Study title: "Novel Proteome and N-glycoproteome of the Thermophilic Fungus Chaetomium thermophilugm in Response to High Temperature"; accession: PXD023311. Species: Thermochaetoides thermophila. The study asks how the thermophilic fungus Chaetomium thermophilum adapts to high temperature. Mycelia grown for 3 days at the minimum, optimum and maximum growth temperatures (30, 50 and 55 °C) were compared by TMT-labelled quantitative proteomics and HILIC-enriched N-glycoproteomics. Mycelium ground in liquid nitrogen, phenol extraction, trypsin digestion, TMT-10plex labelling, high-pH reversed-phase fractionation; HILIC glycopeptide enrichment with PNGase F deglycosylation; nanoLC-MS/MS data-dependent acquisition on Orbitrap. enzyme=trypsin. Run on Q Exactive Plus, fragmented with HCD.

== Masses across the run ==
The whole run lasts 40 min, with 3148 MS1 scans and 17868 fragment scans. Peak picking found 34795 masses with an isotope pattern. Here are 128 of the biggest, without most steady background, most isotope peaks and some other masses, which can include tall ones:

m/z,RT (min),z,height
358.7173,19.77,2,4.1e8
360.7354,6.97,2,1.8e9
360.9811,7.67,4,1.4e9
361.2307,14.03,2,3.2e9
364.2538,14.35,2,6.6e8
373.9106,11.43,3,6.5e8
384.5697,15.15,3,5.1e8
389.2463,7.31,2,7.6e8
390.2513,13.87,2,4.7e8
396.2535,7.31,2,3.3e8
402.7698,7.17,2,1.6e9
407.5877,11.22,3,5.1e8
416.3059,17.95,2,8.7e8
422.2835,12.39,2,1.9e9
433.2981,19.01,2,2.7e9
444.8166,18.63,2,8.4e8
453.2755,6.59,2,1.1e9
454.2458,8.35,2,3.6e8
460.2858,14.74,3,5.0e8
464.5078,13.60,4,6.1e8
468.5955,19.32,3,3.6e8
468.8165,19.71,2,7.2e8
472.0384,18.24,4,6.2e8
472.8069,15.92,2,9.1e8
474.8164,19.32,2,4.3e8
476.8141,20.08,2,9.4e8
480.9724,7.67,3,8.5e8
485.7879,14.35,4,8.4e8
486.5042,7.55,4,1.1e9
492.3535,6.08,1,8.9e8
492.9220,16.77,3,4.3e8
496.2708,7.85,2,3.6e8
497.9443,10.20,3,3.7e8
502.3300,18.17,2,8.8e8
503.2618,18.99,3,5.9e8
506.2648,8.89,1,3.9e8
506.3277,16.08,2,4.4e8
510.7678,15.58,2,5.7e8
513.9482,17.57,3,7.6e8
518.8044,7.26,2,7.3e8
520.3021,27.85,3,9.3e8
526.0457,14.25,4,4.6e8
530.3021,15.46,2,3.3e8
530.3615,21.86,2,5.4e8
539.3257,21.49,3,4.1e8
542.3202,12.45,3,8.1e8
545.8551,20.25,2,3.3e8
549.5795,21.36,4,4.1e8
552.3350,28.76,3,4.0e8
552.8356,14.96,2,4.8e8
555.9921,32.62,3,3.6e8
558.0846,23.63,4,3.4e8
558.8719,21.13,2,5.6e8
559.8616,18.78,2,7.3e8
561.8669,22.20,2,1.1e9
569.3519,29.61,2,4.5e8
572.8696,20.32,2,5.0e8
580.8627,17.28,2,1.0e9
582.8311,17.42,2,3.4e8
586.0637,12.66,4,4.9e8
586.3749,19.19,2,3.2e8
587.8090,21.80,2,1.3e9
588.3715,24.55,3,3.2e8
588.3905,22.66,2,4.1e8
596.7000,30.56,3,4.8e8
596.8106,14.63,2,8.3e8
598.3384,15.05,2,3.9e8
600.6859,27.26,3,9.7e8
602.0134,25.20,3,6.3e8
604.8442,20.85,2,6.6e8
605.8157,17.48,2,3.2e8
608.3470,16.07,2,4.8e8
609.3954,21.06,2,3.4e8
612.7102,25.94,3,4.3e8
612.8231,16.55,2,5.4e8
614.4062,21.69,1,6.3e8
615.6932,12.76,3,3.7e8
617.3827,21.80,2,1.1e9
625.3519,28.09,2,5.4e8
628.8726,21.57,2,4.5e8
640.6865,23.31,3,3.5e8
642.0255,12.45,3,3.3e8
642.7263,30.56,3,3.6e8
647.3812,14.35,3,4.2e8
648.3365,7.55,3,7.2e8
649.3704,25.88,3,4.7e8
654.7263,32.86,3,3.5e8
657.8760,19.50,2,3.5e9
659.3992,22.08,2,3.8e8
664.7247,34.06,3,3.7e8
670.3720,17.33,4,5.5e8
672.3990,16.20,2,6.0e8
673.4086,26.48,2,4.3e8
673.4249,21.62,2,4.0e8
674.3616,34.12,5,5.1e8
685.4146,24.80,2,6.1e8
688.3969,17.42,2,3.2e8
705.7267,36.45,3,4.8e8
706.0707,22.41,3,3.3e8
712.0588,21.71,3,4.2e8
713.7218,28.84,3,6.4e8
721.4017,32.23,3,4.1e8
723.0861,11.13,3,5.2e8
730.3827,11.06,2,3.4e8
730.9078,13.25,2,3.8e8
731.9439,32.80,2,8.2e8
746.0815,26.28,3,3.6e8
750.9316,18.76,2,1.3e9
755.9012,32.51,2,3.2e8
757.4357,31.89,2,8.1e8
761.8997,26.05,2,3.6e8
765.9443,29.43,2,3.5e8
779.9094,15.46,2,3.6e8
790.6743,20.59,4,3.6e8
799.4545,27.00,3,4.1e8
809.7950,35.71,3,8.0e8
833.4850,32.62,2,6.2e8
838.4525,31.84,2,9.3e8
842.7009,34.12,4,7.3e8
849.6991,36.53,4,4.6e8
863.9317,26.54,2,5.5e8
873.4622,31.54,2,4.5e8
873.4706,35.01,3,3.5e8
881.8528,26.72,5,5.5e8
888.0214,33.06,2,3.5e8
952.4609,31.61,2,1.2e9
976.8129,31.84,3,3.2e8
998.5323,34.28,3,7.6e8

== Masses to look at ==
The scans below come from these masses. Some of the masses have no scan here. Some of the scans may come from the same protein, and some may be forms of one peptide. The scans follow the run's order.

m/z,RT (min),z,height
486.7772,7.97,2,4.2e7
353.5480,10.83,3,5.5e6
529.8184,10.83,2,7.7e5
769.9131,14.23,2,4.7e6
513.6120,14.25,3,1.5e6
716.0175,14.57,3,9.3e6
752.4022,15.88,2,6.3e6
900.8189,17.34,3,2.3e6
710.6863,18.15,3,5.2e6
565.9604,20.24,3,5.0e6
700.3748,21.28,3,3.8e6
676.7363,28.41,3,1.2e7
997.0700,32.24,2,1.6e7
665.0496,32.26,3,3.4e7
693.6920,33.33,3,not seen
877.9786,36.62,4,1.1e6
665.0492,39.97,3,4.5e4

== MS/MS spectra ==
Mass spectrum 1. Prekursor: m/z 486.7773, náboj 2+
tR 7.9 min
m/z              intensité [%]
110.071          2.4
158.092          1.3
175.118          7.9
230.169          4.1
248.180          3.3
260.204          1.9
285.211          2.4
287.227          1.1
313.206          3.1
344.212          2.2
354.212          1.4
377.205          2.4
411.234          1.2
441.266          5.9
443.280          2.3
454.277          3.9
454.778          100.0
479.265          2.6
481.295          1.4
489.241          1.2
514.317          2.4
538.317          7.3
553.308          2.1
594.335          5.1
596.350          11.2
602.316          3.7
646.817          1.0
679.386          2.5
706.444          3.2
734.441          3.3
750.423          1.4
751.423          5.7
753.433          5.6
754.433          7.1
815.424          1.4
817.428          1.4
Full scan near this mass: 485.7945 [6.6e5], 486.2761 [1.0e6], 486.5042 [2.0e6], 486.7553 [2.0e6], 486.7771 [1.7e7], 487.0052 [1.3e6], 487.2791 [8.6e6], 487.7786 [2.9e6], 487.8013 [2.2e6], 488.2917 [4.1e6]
Peak assignments:
mz,ion
175.118,y1+
596.350,y6+
377.205,b1+
602.316,b4+
158.092,y1-NH3+
354.212,y3-NH3+
411.234,y4-NH3+
481.295,b3-CH4SO+
538.317,b4-CH4SO+
734.441,b6-CH4SO+
454.778,prec-CH4SO++
230.169,cleaved tag
What it could be:
1) [+229.1629]-M[+15.9949]PAGPVR - 90%

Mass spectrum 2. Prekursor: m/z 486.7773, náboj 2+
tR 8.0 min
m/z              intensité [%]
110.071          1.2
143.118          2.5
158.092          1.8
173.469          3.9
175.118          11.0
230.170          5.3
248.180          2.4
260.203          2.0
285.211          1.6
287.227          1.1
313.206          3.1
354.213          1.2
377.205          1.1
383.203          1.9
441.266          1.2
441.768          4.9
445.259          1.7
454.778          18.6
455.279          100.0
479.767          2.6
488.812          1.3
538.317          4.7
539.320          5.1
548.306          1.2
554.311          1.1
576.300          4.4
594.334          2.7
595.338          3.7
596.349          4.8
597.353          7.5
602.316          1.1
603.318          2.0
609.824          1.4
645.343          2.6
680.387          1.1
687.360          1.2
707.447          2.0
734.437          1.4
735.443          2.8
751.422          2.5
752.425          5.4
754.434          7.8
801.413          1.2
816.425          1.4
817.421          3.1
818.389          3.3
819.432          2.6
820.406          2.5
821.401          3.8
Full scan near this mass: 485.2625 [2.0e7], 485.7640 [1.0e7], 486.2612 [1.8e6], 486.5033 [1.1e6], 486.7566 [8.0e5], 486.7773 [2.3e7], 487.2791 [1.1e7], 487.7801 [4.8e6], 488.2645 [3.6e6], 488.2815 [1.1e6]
Same precursor as scan 1 and at about the same time. Recurring here: scan 1's b1+, b4+, y1+ and y6+.
Peak assignments:
mz,ion
175.118,y1+
596.349,y6+
377.205,b1+
602.316,b4+
158.092,y1-NH3+
354.213,y3-NH3+
538.317,b4-CH4SO+
734.437,b6-CH4SO+
454.778,prec-CH4SO++
230.170,cleaved tag
What it could be:
1) [+229.1629]-M[+15.9949]PAGPVR - 90%

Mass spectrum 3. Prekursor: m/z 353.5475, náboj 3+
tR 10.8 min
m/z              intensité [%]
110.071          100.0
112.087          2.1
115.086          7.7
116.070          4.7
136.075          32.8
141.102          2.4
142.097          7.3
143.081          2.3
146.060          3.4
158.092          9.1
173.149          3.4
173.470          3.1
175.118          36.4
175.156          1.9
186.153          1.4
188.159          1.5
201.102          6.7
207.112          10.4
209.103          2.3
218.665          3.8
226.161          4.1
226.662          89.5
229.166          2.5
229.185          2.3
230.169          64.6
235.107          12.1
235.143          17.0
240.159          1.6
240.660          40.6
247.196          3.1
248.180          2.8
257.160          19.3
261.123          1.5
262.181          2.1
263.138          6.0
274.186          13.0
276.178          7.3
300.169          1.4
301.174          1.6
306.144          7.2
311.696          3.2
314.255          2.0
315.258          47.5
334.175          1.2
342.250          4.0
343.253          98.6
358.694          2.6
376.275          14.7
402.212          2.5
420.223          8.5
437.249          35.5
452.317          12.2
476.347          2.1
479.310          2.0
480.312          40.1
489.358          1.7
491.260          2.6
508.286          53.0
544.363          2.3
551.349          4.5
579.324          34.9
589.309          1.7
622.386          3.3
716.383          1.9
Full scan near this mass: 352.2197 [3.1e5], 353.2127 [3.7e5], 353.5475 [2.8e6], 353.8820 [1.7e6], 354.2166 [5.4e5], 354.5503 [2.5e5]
Peak assignments:
mz,ion
175.118,y1+
274.186,y2+
437.249,y3+
508.286,y4+
579.324,y5+
716.383,y6+
358.694,y6++
343.253,b1+
480.312,b2+
240.660,b2++
551.349,b3+
276.178,b3++
622.386,b4+
311.696,b4++
158.092,y1-NH3+
257.160,y2-NH3+
420.223,y3-NH3+
491.260,y4-NH3+
315.258,a1+
452.317,a2+
115.086,int(AA-CO)
143.081,int(AA)
207.112,int(AY-CO)
209.103,int(HA)
235.107,int(AY)
235.143,int(YV-CO)
263.138,int(YV)
306.144,int(AAY)
334.175,int(AYV)
110.071,H immonium
112.087,R-NH3 immonium
136.075,Y immonium
230.169,cleaved tag
What it could be:
1) [+229.1629]-LHAAYVR - 99%

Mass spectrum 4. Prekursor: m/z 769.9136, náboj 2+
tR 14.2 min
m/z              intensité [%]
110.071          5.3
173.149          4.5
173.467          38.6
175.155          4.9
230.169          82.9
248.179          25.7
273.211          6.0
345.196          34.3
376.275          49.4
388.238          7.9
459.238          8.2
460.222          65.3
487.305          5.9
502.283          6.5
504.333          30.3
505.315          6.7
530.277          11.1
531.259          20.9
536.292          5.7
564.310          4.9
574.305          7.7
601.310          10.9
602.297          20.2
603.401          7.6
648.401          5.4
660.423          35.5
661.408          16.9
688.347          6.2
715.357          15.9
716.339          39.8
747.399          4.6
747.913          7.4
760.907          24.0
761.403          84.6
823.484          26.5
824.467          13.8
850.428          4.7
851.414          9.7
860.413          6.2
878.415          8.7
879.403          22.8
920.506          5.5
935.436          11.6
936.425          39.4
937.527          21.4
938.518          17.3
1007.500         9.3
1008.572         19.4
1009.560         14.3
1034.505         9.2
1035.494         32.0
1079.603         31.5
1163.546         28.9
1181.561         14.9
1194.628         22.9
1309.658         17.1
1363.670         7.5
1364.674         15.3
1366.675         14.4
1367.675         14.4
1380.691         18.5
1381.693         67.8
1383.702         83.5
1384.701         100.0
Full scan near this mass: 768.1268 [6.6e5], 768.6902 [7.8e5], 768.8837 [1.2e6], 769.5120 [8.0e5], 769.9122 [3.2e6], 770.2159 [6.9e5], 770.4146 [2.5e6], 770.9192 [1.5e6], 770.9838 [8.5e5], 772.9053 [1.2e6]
Peak assignments:
mz,ion
376.275,y1+
504.333,y2+
603.401,y3+
660.423,y4+
823.484,y5+
937.527,y6+
1008.572,y7+
1079.603,y8+
1194.628,y9+
345.196,b1+
460.222,b2+
531.259,b3+
602.297,b4+
716.339,b5+
879.403,b6+
936.425,b7+
1035.494,b8+
1163.546,b9+
487.305,y2-NH3+
920.506,y6-NH3+
574.305,a4+
688.347,a5+
1007.500,a8+
760.907,prec-H2O++
761.403,prec-NH3++
230.169,cleaved tag
What it could be:
1) [+229.1629]-DN[+0.9840]AANYGVQK[+229.1629] - 99%

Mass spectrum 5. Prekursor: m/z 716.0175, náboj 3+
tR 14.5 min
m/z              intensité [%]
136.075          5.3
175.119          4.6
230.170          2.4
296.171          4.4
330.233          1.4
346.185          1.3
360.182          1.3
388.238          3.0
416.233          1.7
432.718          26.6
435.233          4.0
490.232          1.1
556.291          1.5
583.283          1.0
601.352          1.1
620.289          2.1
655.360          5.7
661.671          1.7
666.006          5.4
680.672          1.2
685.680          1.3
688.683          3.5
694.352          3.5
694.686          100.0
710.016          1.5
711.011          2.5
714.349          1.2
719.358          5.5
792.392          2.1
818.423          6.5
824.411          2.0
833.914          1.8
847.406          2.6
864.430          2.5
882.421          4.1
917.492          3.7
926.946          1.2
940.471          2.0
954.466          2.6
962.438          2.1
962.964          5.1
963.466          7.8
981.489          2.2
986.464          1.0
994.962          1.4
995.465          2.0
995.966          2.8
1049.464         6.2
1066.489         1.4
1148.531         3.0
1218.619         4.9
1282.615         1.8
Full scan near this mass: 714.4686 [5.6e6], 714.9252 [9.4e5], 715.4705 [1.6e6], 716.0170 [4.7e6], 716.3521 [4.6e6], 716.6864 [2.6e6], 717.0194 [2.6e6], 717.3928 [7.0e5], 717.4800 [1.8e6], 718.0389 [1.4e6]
Peak assignments:
mz,ion
175.119,y1+
435.233,y3+
296.171,y4++
864.430,y7+
432.718,y7++
490.232,y8++
1066.489,y9+
583.283,y10++
714.349,y12++
792.392,y14++
416.233,b2+
620.289,b4+
719.358,b5+
882.421,b6+
981.489,b7+
1282.615,b10+
986.464,b16++
847.406,y7-NH3+
962.438,y8-NH3+
1049.464,y9-NH3+
1148.531,y10-NH3+
556.291,b4-CH4SO+
655.360,b5-CH4SO+
818.423,b6-CH4SO+
917.492,b7-CH4SO+
1218.619,b10-CH4SO+
388.238,a2+
694.686,prec-CH4SO+++
710.016,prec-H2O+++
136.075,Y immonium
230.170,cleaved tag
What it could be:
1) [+229.1629]-GEM[+15.9949]GVYVVSDGSERPYR - 99%

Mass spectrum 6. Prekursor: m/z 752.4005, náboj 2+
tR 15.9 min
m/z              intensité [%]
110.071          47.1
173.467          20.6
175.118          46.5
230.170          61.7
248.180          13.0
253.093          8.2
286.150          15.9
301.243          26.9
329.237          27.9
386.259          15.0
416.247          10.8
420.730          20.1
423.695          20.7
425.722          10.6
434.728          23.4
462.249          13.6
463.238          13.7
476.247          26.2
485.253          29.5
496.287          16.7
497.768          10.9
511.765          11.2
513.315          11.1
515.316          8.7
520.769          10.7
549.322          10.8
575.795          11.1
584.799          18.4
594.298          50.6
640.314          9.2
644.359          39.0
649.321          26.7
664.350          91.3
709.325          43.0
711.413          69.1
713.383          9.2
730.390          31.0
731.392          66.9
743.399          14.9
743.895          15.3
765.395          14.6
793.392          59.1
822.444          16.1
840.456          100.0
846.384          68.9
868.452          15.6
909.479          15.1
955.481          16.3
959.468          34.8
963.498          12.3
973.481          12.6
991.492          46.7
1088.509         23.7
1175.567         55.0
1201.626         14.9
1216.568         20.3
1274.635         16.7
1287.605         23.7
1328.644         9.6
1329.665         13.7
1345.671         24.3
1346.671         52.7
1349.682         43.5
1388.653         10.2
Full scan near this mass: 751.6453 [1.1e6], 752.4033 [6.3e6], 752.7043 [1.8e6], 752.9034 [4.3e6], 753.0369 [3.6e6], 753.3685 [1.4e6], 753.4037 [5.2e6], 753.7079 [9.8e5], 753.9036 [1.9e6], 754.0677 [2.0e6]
Peak assignments:
mz,ion
175.118,y1+
513.315,y4+
711.413,y6+
840.456,y7+
420.730,y7++
955.481,y8+
1175.567,y10+
329.237,b1+
386.259,b2+
549.322,b3+
664.350,b4+
793.392,b5+
991.492,b7+
1201.626,b9+
286.150,y2-NH3+
496.287,y4-NH3+
822.444,y7-H2O+
973.481,b7-H2O+
301.243,a1+
765.395,a5+
963.498,a7+
743.399,prec-H2O++
743.895,prec-NH3++
230.170,cleaved tag
What it could be:
1) [+229.1629]-VGYDEPTPIQR - 99%
Probable second peptide in the scan: [+229.1629]-WVESHTAQEIHDANYAR, 3+, precursor 752.70. Ions: b2+ 515.316, y5+ 594.298, b3+ 644.359, y6+ 709.325, b4+ 731.392, y7+ 846.384, b5+ 868.452, y8+ 959.468, y9+ 1088.509, y10+ 1216.568, y11+ 1287.605, y12+ 1388.653

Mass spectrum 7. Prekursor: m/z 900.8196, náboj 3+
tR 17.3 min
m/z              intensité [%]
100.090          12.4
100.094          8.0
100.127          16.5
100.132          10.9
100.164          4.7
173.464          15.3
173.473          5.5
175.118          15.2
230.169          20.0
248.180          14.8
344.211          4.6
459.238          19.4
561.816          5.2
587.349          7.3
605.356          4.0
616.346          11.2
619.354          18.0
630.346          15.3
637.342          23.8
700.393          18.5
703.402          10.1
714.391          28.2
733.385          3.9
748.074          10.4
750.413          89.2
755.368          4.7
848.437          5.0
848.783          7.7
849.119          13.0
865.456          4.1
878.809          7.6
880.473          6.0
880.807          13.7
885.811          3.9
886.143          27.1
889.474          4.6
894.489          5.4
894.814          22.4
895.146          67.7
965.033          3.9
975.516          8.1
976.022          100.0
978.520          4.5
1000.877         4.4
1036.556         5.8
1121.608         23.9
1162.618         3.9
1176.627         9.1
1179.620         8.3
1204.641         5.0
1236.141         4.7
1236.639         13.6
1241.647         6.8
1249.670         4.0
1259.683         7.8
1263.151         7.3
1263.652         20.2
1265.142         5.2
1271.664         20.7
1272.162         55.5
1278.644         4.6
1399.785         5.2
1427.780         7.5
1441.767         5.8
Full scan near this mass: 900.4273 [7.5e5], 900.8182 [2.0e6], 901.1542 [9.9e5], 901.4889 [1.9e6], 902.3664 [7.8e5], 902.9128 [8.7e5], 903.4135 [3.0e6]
Peak assignments: -
What it could be: none found

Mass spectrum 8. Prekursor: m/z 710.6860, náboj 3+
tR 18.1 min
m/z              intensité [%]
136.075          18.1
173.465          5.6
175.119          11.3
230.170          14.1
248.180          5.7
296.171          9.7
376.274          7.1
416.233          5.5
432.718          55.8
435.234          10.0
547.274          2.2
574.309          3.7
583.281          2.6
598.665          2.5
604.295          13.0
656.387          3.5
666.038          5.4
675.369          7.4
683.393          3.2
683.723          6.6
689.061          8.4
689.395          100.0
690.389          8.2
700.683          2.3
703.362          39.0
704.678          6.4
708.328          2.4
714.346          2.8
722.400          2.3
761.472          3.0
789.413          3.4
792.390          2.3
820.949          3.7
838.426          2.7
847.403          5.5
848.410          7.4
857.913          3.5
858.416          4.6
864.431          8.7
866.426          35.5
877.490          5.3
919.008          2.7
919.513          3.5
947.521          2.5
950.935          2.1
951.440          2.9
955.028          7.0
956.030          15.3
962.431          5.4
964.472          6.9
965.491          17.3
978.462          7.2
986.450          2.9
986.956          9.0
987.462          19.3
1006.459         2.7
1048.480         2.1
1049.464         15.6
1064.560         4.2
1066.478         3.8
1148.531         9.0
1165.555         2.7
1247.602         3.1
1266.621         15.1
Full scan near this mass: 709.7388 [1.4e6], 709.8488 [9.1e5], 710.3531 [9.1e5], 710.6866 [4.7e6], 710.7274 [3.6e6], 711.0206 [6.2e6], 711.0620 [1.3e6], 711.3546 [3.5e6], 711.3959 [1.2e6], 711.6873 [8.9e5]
Against scan 5, this peptide measures about 15.99 Da lighter. Shared peaks include scan 5's y1+, y3+, y4++, y7+, y7++, y10++, y12++ and y14++. Moved by the same mass: scan 5's b4+ to 604.295, b5+ to 703.362, b6+ to 866.426, b7+ to 965.491, b10+ to 1266.621.
Peak assignments:
mz,ion
175.119,y1+
435.234,y3+
296.171,y4++
864.431,y7+
432.718,y7++
1165.555,y10+
583.281,y10++
714.346,y12++
792.390,y14++
857.913,y15++
416.233,b2+
547.274,b3+
604.295,b4+
703.362,b5+
866.426,b6+
965.491,b7+
1064.560,b8+
1266.621,b10+
848.410,b14++
978.462,b16++
574.309,y4-NH3+
847.403,y7-NH3+
962.431,y8-NH3+
1048.480,y9-H2O+
1049.464,y9-NH3+
1148.531,y10-NH3+
1247.602,y11-NH3+
675.369,a5+
838.426,a6+
704.678,prec-H2O+++
136.075,Y immonium
230.170,cleaved tag
858.416,y15++ 13C
What it could be:
1) [+229.1629]-GEMGVYVVSDGSERPYR - 99%

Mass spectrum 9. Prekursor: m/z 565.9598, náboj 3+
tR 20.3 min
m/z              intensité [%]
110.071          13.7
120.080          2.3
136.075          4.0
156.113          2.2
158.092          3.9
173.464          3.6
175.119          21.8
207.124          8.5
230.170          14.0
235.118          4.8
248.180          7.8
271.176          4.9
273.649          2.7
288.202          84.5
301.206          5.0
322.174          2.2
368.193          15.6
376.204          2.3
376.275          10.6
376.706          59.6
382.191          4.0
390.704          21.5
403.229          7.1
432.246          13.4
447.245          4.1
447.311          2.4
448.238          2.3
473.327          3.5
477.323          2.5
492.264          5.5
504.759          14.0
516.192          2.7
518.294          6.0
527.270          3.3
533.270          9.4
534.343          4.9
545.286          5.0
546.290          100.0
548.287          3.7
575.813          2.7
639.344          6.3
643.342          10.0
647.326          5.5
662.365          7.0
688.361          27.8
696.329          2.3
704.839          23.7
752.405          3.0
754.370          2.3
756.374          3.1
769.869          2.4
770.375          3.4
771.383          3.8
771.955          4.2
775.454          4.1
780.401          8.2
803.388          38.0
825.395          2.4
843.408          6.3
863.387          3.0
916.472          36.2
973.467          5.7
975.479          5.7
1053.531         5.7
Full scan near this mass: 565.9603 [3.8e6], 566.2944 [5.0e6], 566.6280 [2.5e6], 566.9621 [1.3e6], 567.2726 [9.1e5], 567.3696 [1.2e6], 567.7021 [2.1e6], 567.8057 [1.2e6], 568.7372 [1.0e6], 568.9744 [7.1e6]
Peak assignments:
mz,ion
175.119,y1+
288.202,y2+
403.229,y3+
688.361,y6+
803.388,y7+
916.472,y8+
1053.531,y9+
527.270,y9++
301.206,b1+
432.246,b2+
546.290,b3+
643.342,b4+
780.401,b5+
390.704,b5++
447.245,b6++
504.759,b7++
533.270,b8++
647.326,b10++
704.839,b11++
158.092,y1-NH3+
271.176,y2-NH3+
382.191,b5-NH3++
696.329,b11-NH3++
518.294,a3+
752.405,a5+
207.124,int(PH-CO)
235.118,int(PH)
110.071,H immonium
230.170,cleaved tag
What it could be:
1) [+229.1629]-AMNPHLDGLDDIR - 99%

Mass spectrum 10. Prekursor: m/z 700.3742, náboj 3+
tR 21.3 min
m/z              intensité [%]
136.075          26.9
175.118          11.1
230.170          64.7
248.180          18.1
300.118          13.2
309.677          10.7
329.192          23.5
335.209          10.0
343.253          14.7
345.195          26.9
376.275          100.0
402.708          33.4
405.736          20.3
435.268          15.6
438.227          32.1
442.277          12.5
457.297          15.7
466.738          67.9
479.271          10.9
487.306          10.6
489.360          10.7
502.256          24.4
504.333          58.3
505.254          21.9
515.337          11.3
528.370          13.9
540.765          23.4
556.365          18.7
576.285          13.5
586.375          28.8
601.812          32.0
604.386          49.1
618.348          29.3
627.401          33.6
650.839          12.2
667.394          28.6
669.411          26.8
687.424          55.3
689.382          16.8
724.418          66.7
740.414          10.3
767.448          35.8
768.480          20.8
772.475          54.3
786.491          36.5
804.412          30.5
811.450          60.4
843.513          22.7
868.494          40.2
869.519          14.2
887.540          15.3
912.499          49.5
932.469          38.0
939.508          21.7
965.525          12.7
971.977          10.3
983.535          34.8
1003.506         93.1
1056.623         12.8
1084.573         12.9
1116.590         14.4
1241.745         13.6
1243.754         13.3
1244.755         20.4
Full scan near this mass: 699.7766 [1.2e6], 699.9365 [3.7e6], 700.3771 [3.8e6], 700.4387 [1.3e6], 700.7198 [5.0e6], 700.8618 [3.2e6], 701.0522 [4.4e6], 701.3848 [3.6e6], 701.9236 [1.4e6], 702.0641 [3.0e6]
Peak assignments:
mz,ion
376.275,y1+
504.333,y2+
667.394,y3+
724.418,y4+
811.450,y5+
912.499,y6+
983.535,y7+
618.348,b4+
689.382,b5+
804.412,b6+
932.469,b8+
1003.506,b9+
1116.590,b10+
487.306,y2-NH3+
965.525,y7-H2O+
740.414,b6-CH4SO+
939.508,b9-CH4SO+
136.075,Y immonium
230.170,cleaved tag
What it could be:
1) [+229.1629]-AGM[+15.9949]IADAGALATSGYQK[+229.1629] - 99%

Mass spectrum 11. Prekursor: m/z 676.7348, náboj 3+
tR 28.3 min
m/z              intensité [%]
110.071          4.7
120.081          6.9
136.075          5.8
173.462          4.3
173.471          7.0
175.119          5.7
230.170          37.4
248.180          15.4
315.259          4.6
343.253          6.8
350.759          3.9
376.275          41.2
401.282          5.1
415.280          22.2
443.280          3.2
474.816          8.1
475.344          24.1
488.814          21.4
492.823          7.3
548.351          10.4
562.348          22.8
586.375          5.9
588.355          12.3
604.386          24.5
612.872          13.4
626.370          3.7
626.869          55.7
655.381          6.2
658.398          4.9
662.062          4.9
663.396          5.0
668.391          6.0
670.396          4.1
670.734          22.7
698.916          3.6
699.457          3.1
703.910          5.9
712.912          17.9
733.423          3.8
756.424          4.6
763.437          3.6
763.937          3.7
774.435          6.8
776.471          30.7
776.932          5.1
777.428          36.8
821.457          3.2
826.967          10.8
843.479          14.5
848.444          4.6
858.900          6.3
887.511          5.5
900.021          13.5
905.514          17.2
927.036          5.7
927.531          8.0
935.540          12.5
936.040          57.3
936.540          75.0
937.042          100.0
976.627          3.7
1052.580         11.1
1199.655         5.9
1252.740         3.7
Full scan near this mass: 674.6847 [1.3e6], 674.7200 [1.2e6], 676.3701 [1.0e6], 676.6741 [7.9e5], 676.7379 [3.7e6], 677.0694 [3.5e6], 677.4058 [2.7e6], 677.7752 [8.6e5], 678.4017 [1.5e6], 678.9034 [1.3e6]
Peak assignments:
mz,ion
376.275,y1+
475.344,y2+
604.386,y3+
776.471,y5+
905.514,y6+
1052.580,y7+
1199.655,y8+
843.479,y10++
343.253,b1+
350.759,b2++
415.280,b3++
976.627,b4+
488.814,b4++
562.348,b5++
1252.740,b6+
626.869,b6++
712.912,b8++
777.428,b9++
826.967,b10++
586.375,y3-H2O+
658.398,y4-NH3+
668.391,b7-H2O++
703.910,b8-H2O++
315.259,a1+
670.734,prec-H2O+++
120.081,F immonium
230.170,cleaved tag
What it could be:
1) [+229.1629]-IK[+229.1629]EFFETAEVK[+229.1629] - 99%

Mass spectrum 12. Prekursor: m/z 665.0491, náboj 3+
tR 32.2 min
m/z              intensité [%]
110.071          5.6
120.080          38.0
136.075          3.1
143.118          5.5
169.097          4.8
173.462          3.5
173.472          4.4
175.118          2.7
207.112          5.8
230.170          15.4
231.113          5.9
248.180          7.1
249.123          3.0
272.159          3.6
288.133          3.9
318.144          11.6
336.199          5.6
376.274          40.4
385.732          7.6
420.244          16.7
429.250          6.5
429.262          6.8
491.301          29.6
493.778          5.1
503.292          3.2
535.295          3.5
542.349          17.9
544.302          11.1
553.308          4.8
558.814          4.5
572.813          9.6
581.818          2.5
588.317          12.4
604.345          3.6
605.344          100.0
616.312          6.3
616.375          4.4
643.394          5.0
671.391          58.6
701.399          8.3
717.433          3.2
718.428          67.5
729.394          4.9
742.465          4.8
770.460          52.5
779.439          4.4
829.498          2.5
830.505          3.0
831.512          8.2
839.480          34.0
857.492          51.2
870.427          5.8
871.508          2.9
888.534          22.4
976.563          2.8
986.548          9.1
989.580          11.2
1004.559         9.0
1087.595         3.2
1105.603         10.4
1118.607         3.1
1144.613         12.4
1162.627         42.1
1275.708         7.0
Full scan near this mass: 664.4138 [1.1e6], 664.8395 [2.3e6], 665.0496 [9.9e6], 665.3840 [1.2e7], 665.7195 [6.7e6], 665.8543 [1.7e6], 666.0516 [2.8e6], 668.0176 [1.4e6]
Peak assignments:
mz,ion
376.274,y1+
491.301,y2+
605.344,y3+
718.428,y4+
831.512,y5+
888.534,y6+
989.580,y7+
429.262,b2+
542.349,b3+
671.391,b4+
770.460,b5+
857.492,b6+
1004.559,b7+
1105.603,b8+
1162.627,b9+
1275.708,b10+
588.317,y3-NH3+
701.399,y4-NH3+
871.508,y6-NH3+
839.480,b6-H2O+
986.548,b7-H2O+
1087.595,b8-H2O+
1144.613,b9-H2O+
643.394,a4+
742.465,a5+
829.498,a6+
976.563,a7+
231.113,int(FT-H2O)
249.123,int(FT)
272.159,int(TGI)
120.080,F immonium
230.170,cleaved tag
What it could be:
1) [+229.1629]-AQLEVSFTGILNDK[+229.1629] - 99%

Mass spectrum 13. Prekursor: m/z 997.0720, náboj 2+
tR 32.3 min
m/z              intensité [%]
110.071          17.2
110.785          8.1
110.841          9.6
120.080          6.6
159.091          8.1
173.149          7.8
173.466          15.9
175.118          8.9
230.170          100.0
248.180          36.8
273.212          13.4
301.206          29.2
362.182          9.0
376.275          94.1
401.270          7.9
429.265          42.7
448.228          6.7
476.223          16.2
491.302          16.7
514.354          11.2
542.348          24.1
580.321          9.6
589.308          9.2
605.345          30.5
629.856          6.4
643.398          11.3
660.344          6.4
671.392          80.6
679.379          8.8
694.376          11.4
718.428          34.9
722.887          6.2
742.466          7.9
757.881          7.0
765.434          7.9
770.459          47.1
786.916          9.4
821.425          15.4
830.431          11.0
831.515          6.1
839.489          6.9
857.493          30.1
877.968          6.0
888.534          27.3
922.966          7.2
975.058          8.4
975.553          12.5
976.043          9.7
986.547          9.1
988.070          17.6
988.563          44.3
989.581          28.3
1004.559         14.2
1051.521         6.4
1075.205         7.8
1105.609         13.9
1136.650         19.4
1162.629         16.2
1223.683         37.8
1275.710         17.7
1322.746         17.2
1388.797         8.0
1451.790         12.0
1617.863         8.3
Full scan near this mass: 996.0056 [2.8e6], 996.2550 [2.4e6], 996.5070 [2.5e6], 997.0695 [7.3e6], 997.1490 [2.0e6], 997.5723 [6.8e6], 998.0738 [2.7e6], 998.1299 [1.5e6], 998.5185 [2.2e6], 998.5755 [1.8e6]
Same neutral mass as scan 12, in a different charge state and at about the same time. Shared peaks include scan 12's b10+, y1+, y2+, y3+, y4+, y5+, y6+ and y7+.
Peak assignments:
mz,ion
376.275,y1+
491.302,y2+
605.345,y3+
718.428,y4+
831.515,y5+
888.534,y6+
989.581,y7+
1136.650,y8+
1223.683,y9+
1322.746,y10+
1451.790,y11+
301.206,b1+
429.265,b2+
542.348,b3+
671.392,b4+
770.459,b5+
857.493,b6+
1004.559,b7+
1105.609,b8+
1162.629,b9+
1275.710,b10+
1388.797,b11+
1617.863,b13+
986.547,b7-H2O+
273.212,a1+
401.270,a2+
514.354,a3+
643.398,a4+
742.466,a5+
988.070,prec-H2O++
988.563,prec-NH3++
120.080,F immonium
230.170,cleaved tag
What it could be:
1) [+229.1629]-AQLEVSFTGILNDK[+229.1629] - 99%

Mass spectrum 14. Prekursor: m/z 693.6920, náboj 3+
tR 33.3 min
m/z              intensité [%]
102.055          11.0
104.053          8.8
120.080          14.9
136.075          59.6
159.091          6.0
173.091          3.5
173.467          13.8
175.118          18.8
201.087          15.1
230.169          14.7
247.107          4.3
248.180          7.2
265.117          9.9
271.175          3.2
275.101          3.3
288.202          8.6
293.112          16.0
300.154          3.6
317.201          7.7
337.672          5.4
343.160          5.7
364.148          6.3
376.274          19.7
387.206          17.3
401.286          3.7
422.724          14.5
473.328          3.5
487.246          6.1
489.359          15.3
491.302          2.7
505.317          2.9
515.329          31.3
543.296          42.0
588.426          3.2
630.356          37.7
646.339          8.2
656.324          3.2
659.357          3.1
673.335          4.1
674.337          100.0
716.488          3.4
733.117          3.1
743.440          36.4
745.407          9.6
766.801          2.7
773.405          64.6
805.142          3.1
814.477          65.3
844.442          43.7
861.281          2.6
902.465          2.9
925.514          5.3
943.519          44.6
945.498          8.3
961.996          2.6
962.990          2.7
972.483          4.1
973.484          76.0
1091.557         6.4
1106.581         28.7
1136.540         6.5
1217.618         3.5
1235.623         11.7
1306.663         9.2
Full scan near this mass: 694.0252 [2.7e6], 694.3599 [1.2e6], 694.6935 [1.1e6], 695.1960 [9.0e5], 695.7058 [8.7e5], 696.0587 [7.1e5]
Peak assignments:
mz,ion
175.118,y1+
288.202,y2+
401.286,y3+
515.329,y4+
630.356,y5+
743.440,y6+
814.477,y7+
943.519,y8+
1106.581,y9+
1235.623,y10+
1306.663,y11+
317.201,b1+
543.296,b3+
674.337,b4+
773.405,b5+
844.442,b6+
973.484,b7+
1136.540,b8+
271.175,y2-NH3+
925.514,y8-H2O+
1217.618,y10-H2O+
656.324,b4-H2O+
646.339,a4+
745.407,a5+
173.091,int(AE-CO)
201.087,int(AE)
265.117,int(EY-CO)
275.101,int(EY-H2O)
293.112,int(EY)
300.154,int(VAE)
343.160,int(LDN)
364.148,int(AEY)
102.055,E immonium
104.053,M immonium
136.075,Y immonium
230.169,cleaved tag
What it could be:
1) [+229.1629]-SPEMVAEYEALDNIIR - 99%

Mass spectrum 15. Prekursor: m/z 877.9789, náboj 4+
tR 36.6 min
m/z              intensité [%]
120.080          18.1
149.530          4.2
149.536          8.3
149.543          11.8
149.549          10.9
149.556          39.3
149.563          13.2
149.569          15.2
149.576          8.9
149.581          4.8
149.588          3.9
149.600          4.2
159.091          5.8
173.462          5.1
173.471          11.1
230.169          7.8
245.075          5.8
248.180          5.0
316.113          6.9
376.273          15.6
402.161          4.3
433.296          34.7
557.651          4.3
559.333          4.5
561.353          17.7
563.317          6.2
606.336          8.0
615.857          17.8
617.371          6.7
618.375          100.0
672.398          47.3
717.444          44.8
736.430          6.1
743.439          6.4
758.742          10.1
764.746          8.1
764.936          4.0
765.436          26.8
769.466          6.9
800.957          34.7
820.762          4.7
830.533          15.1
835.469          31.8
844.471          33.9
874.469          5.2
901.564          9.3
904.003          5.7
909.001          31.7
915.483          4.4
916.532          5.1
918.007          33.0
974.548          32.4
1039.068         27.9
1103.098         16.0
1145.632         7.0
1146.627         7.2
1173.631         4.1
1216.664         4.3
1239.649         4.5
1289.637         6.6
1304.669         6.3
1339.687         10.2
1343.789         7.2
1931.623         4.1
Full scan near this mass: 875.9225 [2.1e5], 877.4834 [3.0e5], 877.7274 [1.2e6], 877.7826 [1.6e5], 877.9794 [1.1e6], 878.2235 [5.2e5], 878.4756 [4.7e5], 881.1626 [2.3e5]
Peak assignments:
mz,ion
376.273,y1+
433.296,y2+
561.353,y3+
618.375,y4+
717.444,y5+
830.533,y6+
901.564,y7+
1145.632,y9+
1216.664,y10+
615.857,b7++
1343.789,b8+
672.398,b8++
765.436,b9++
800.957,b10++
844.471,b11++
918.007,b12++
974.548,b13++
1039.068,b14++
1103.098,b15++
1239.649,b18++
1339.687,b20++
835.469,b11-H2O++
909.001,b12-H2O++
245.075,int(DE)
316.113,int(ADE)
402.161,int(QSAD)
120.080,F immonium
159.091,W immonium
230.169,cleaved tag
1146.627,y9+ 13C
What it could be:
1) [+229.1629]-EK[+229.1629]ESLANLWASFLEQSADEALVGQGK[+229.1629] picked at isotope +1 - 98%

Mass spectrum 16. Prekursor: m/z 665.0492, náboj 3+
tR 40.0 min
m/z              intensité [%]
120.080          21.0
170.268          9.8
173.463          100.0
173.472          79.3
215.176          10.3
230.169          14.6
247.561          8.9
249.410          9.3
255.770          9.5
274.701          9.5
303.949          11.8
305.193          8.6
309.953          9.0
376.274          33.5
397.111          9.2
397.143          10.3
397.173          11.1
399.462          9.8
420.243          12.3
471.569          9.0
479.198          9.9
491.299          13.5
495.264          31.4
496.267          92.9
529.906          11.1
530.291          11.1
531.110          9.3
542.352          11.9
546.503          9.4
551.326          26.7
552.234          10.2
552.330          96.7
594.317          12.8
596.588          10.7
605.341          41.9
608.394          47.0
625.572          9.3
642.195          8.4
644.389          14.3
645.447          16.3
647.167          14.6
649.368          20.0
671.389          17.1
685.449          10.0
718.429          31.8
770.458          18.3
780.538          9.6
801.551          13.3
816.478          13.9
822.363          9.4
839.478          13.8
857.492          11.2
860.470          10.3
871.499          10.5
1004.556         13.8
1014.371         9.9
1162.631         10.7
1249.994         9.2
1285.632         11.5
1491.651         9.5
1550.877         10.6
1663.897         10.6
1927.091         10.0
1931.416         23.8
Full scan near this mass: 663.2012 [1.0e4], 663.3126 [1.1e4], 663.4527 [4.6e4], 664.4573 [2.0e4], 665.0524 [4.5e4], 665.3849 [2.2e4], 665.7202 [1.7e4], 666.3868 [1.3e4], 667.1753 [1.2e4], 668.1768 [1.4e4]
Same precursor as scan 12, but 8 min later. The peaks in common include scan 12's b5+, b6+, b7+, b9+, y1+, y2+, y3+ and y4+.
Peak assignments:
mz,ion
376.274,y1+
491.299,y2+
605.341,y3+
718.429,y4+
542.352,b3+
671.389,b4+
770.458,b5+
857.492,b6+
1004.556,b7+
1162.631,b9+
871.499,y6-NH3+
839.478,b6-H2O+
120.080,F immonium
230.169,cleaved tag
What it could be:
1) [+229.1629]-AQLEVSFTGILNDK[+229.1629] - 99%

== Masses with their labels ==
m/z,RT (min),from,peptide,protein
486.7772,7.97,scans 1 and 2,[+229.1629]-M[+15.9949]PAGPVR,NADH-ubiquinone oxidoreductase 49 kDa subunit-like protein (G0SCG0)
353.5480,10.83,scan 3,[+229.1629]-LHAAYVR,NADH-ubiquinone oxidoreductase 49 kDa subunit-like protein (G0SCG0)
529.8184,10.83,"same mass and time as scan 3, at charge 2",[+229.1629]-LHAAYVR,NADH-ubiquinone oxidoreductase 49 kDa subunit-like protein (G0SCG0)
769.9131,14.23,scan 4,[+229.1629]-DN[+0.9840]AANYGVQK[+229.1629],NADH-ubiquinone oxidoreductase 49 kDa subunit-like protein (G0SCG0)
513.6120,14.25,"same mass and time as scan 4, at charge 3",[+229.1629]-DN[+0.9840]AANYGVQK[+229.1629],NADH-ubiquinone oxidoreductase 49 kDa subunit-like protein (G0SCG0)
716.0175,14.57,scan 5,[+229.1629]-GEM[+15.9949]GVYVVSDGSERPYR,NADH-ubiquinone oxidoreductase 49 kDa subunit-like protein (G0SCG0)
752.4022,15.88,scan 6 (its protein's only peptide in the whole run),[+229.1629]-VGYDEPTPIQR,RNA helicase (G0SBQ7) (rests on one peptide)
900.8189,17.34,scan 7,unknown,-
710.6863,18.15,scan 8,[+229.1629]-GEMGVYVVSDGSERPYR,NADH-ubiquinone oxidoreductase 49 kDa subunit-like protein (G0SCG0)
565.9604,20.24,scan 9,[+229.1629]-AMNPHLDGLDDIR,TOG domain-containing protein (G0S3A7)
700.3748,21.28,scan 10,[+229.1629]-AGM[+15.9949]IADAGALATSGYQK[+229.1629],Aminopeptidase (G0SGR7)
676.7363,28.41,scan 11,[+229.1629]-IK[+229.1629]EFFETAEVK[+229.1629],TOG domain-containing protein (G0S3A7)
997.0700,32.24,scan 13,[+229.1629]-AQLEVSFTGILNDK[+229.1629],Aminopeptidase (G0SGR7)
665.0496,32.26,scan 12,[+229.1629]-AQLEVSFTGILNDK[+229.1629],Aminopeptidase (G0SGR7)
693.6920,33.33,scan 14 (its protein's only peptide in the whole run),[+229.1629]-SPEMVAEYEALDNIIR,Exocyst complex component Sec8 (G0SE01) (rests on one peptide)
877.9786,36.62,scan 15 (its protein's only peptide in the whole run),[+229.1629]-EK[+229.1629]ESLANLWASFLEQSADEALVGQGK[+229.1629] picked at isotope +1,GRIP domain-containing protein (G0S1H1) (rests on one peptide)
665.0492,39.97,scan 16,[+229.1629]-AQLEVSFTGILNDK[+229.1629],Aminopeptidase (G0SGR7)

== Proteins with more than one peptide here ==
- Scans 1, 2, 3, 4, 5 and 8: 4 peptides of NADH-ubiquinone oxidoreductase 49 kDa subunit-like protein (CTHT_0057080, G0SCG0, Chaetomium thermophilum). These scans cover residues 89-98, 265-271, 394-400 and 448-464 of its 506 residues.
- Scans 9 and 11: 2 peptides of TOG domain-containing protein (CTHT_0020330, G0S3A7, Chaetomium thermophilum). These scans cover residues 479-491 and 495-505 of its 929 residues.
- Scans 10, 12, 13 and 16: 2 peptides of Aminopeptidase (CTHT_0067310, G0SGR7, Chaetomium thermophilum). These scans cover residues 111-124 and 582-598 of its 885 residues.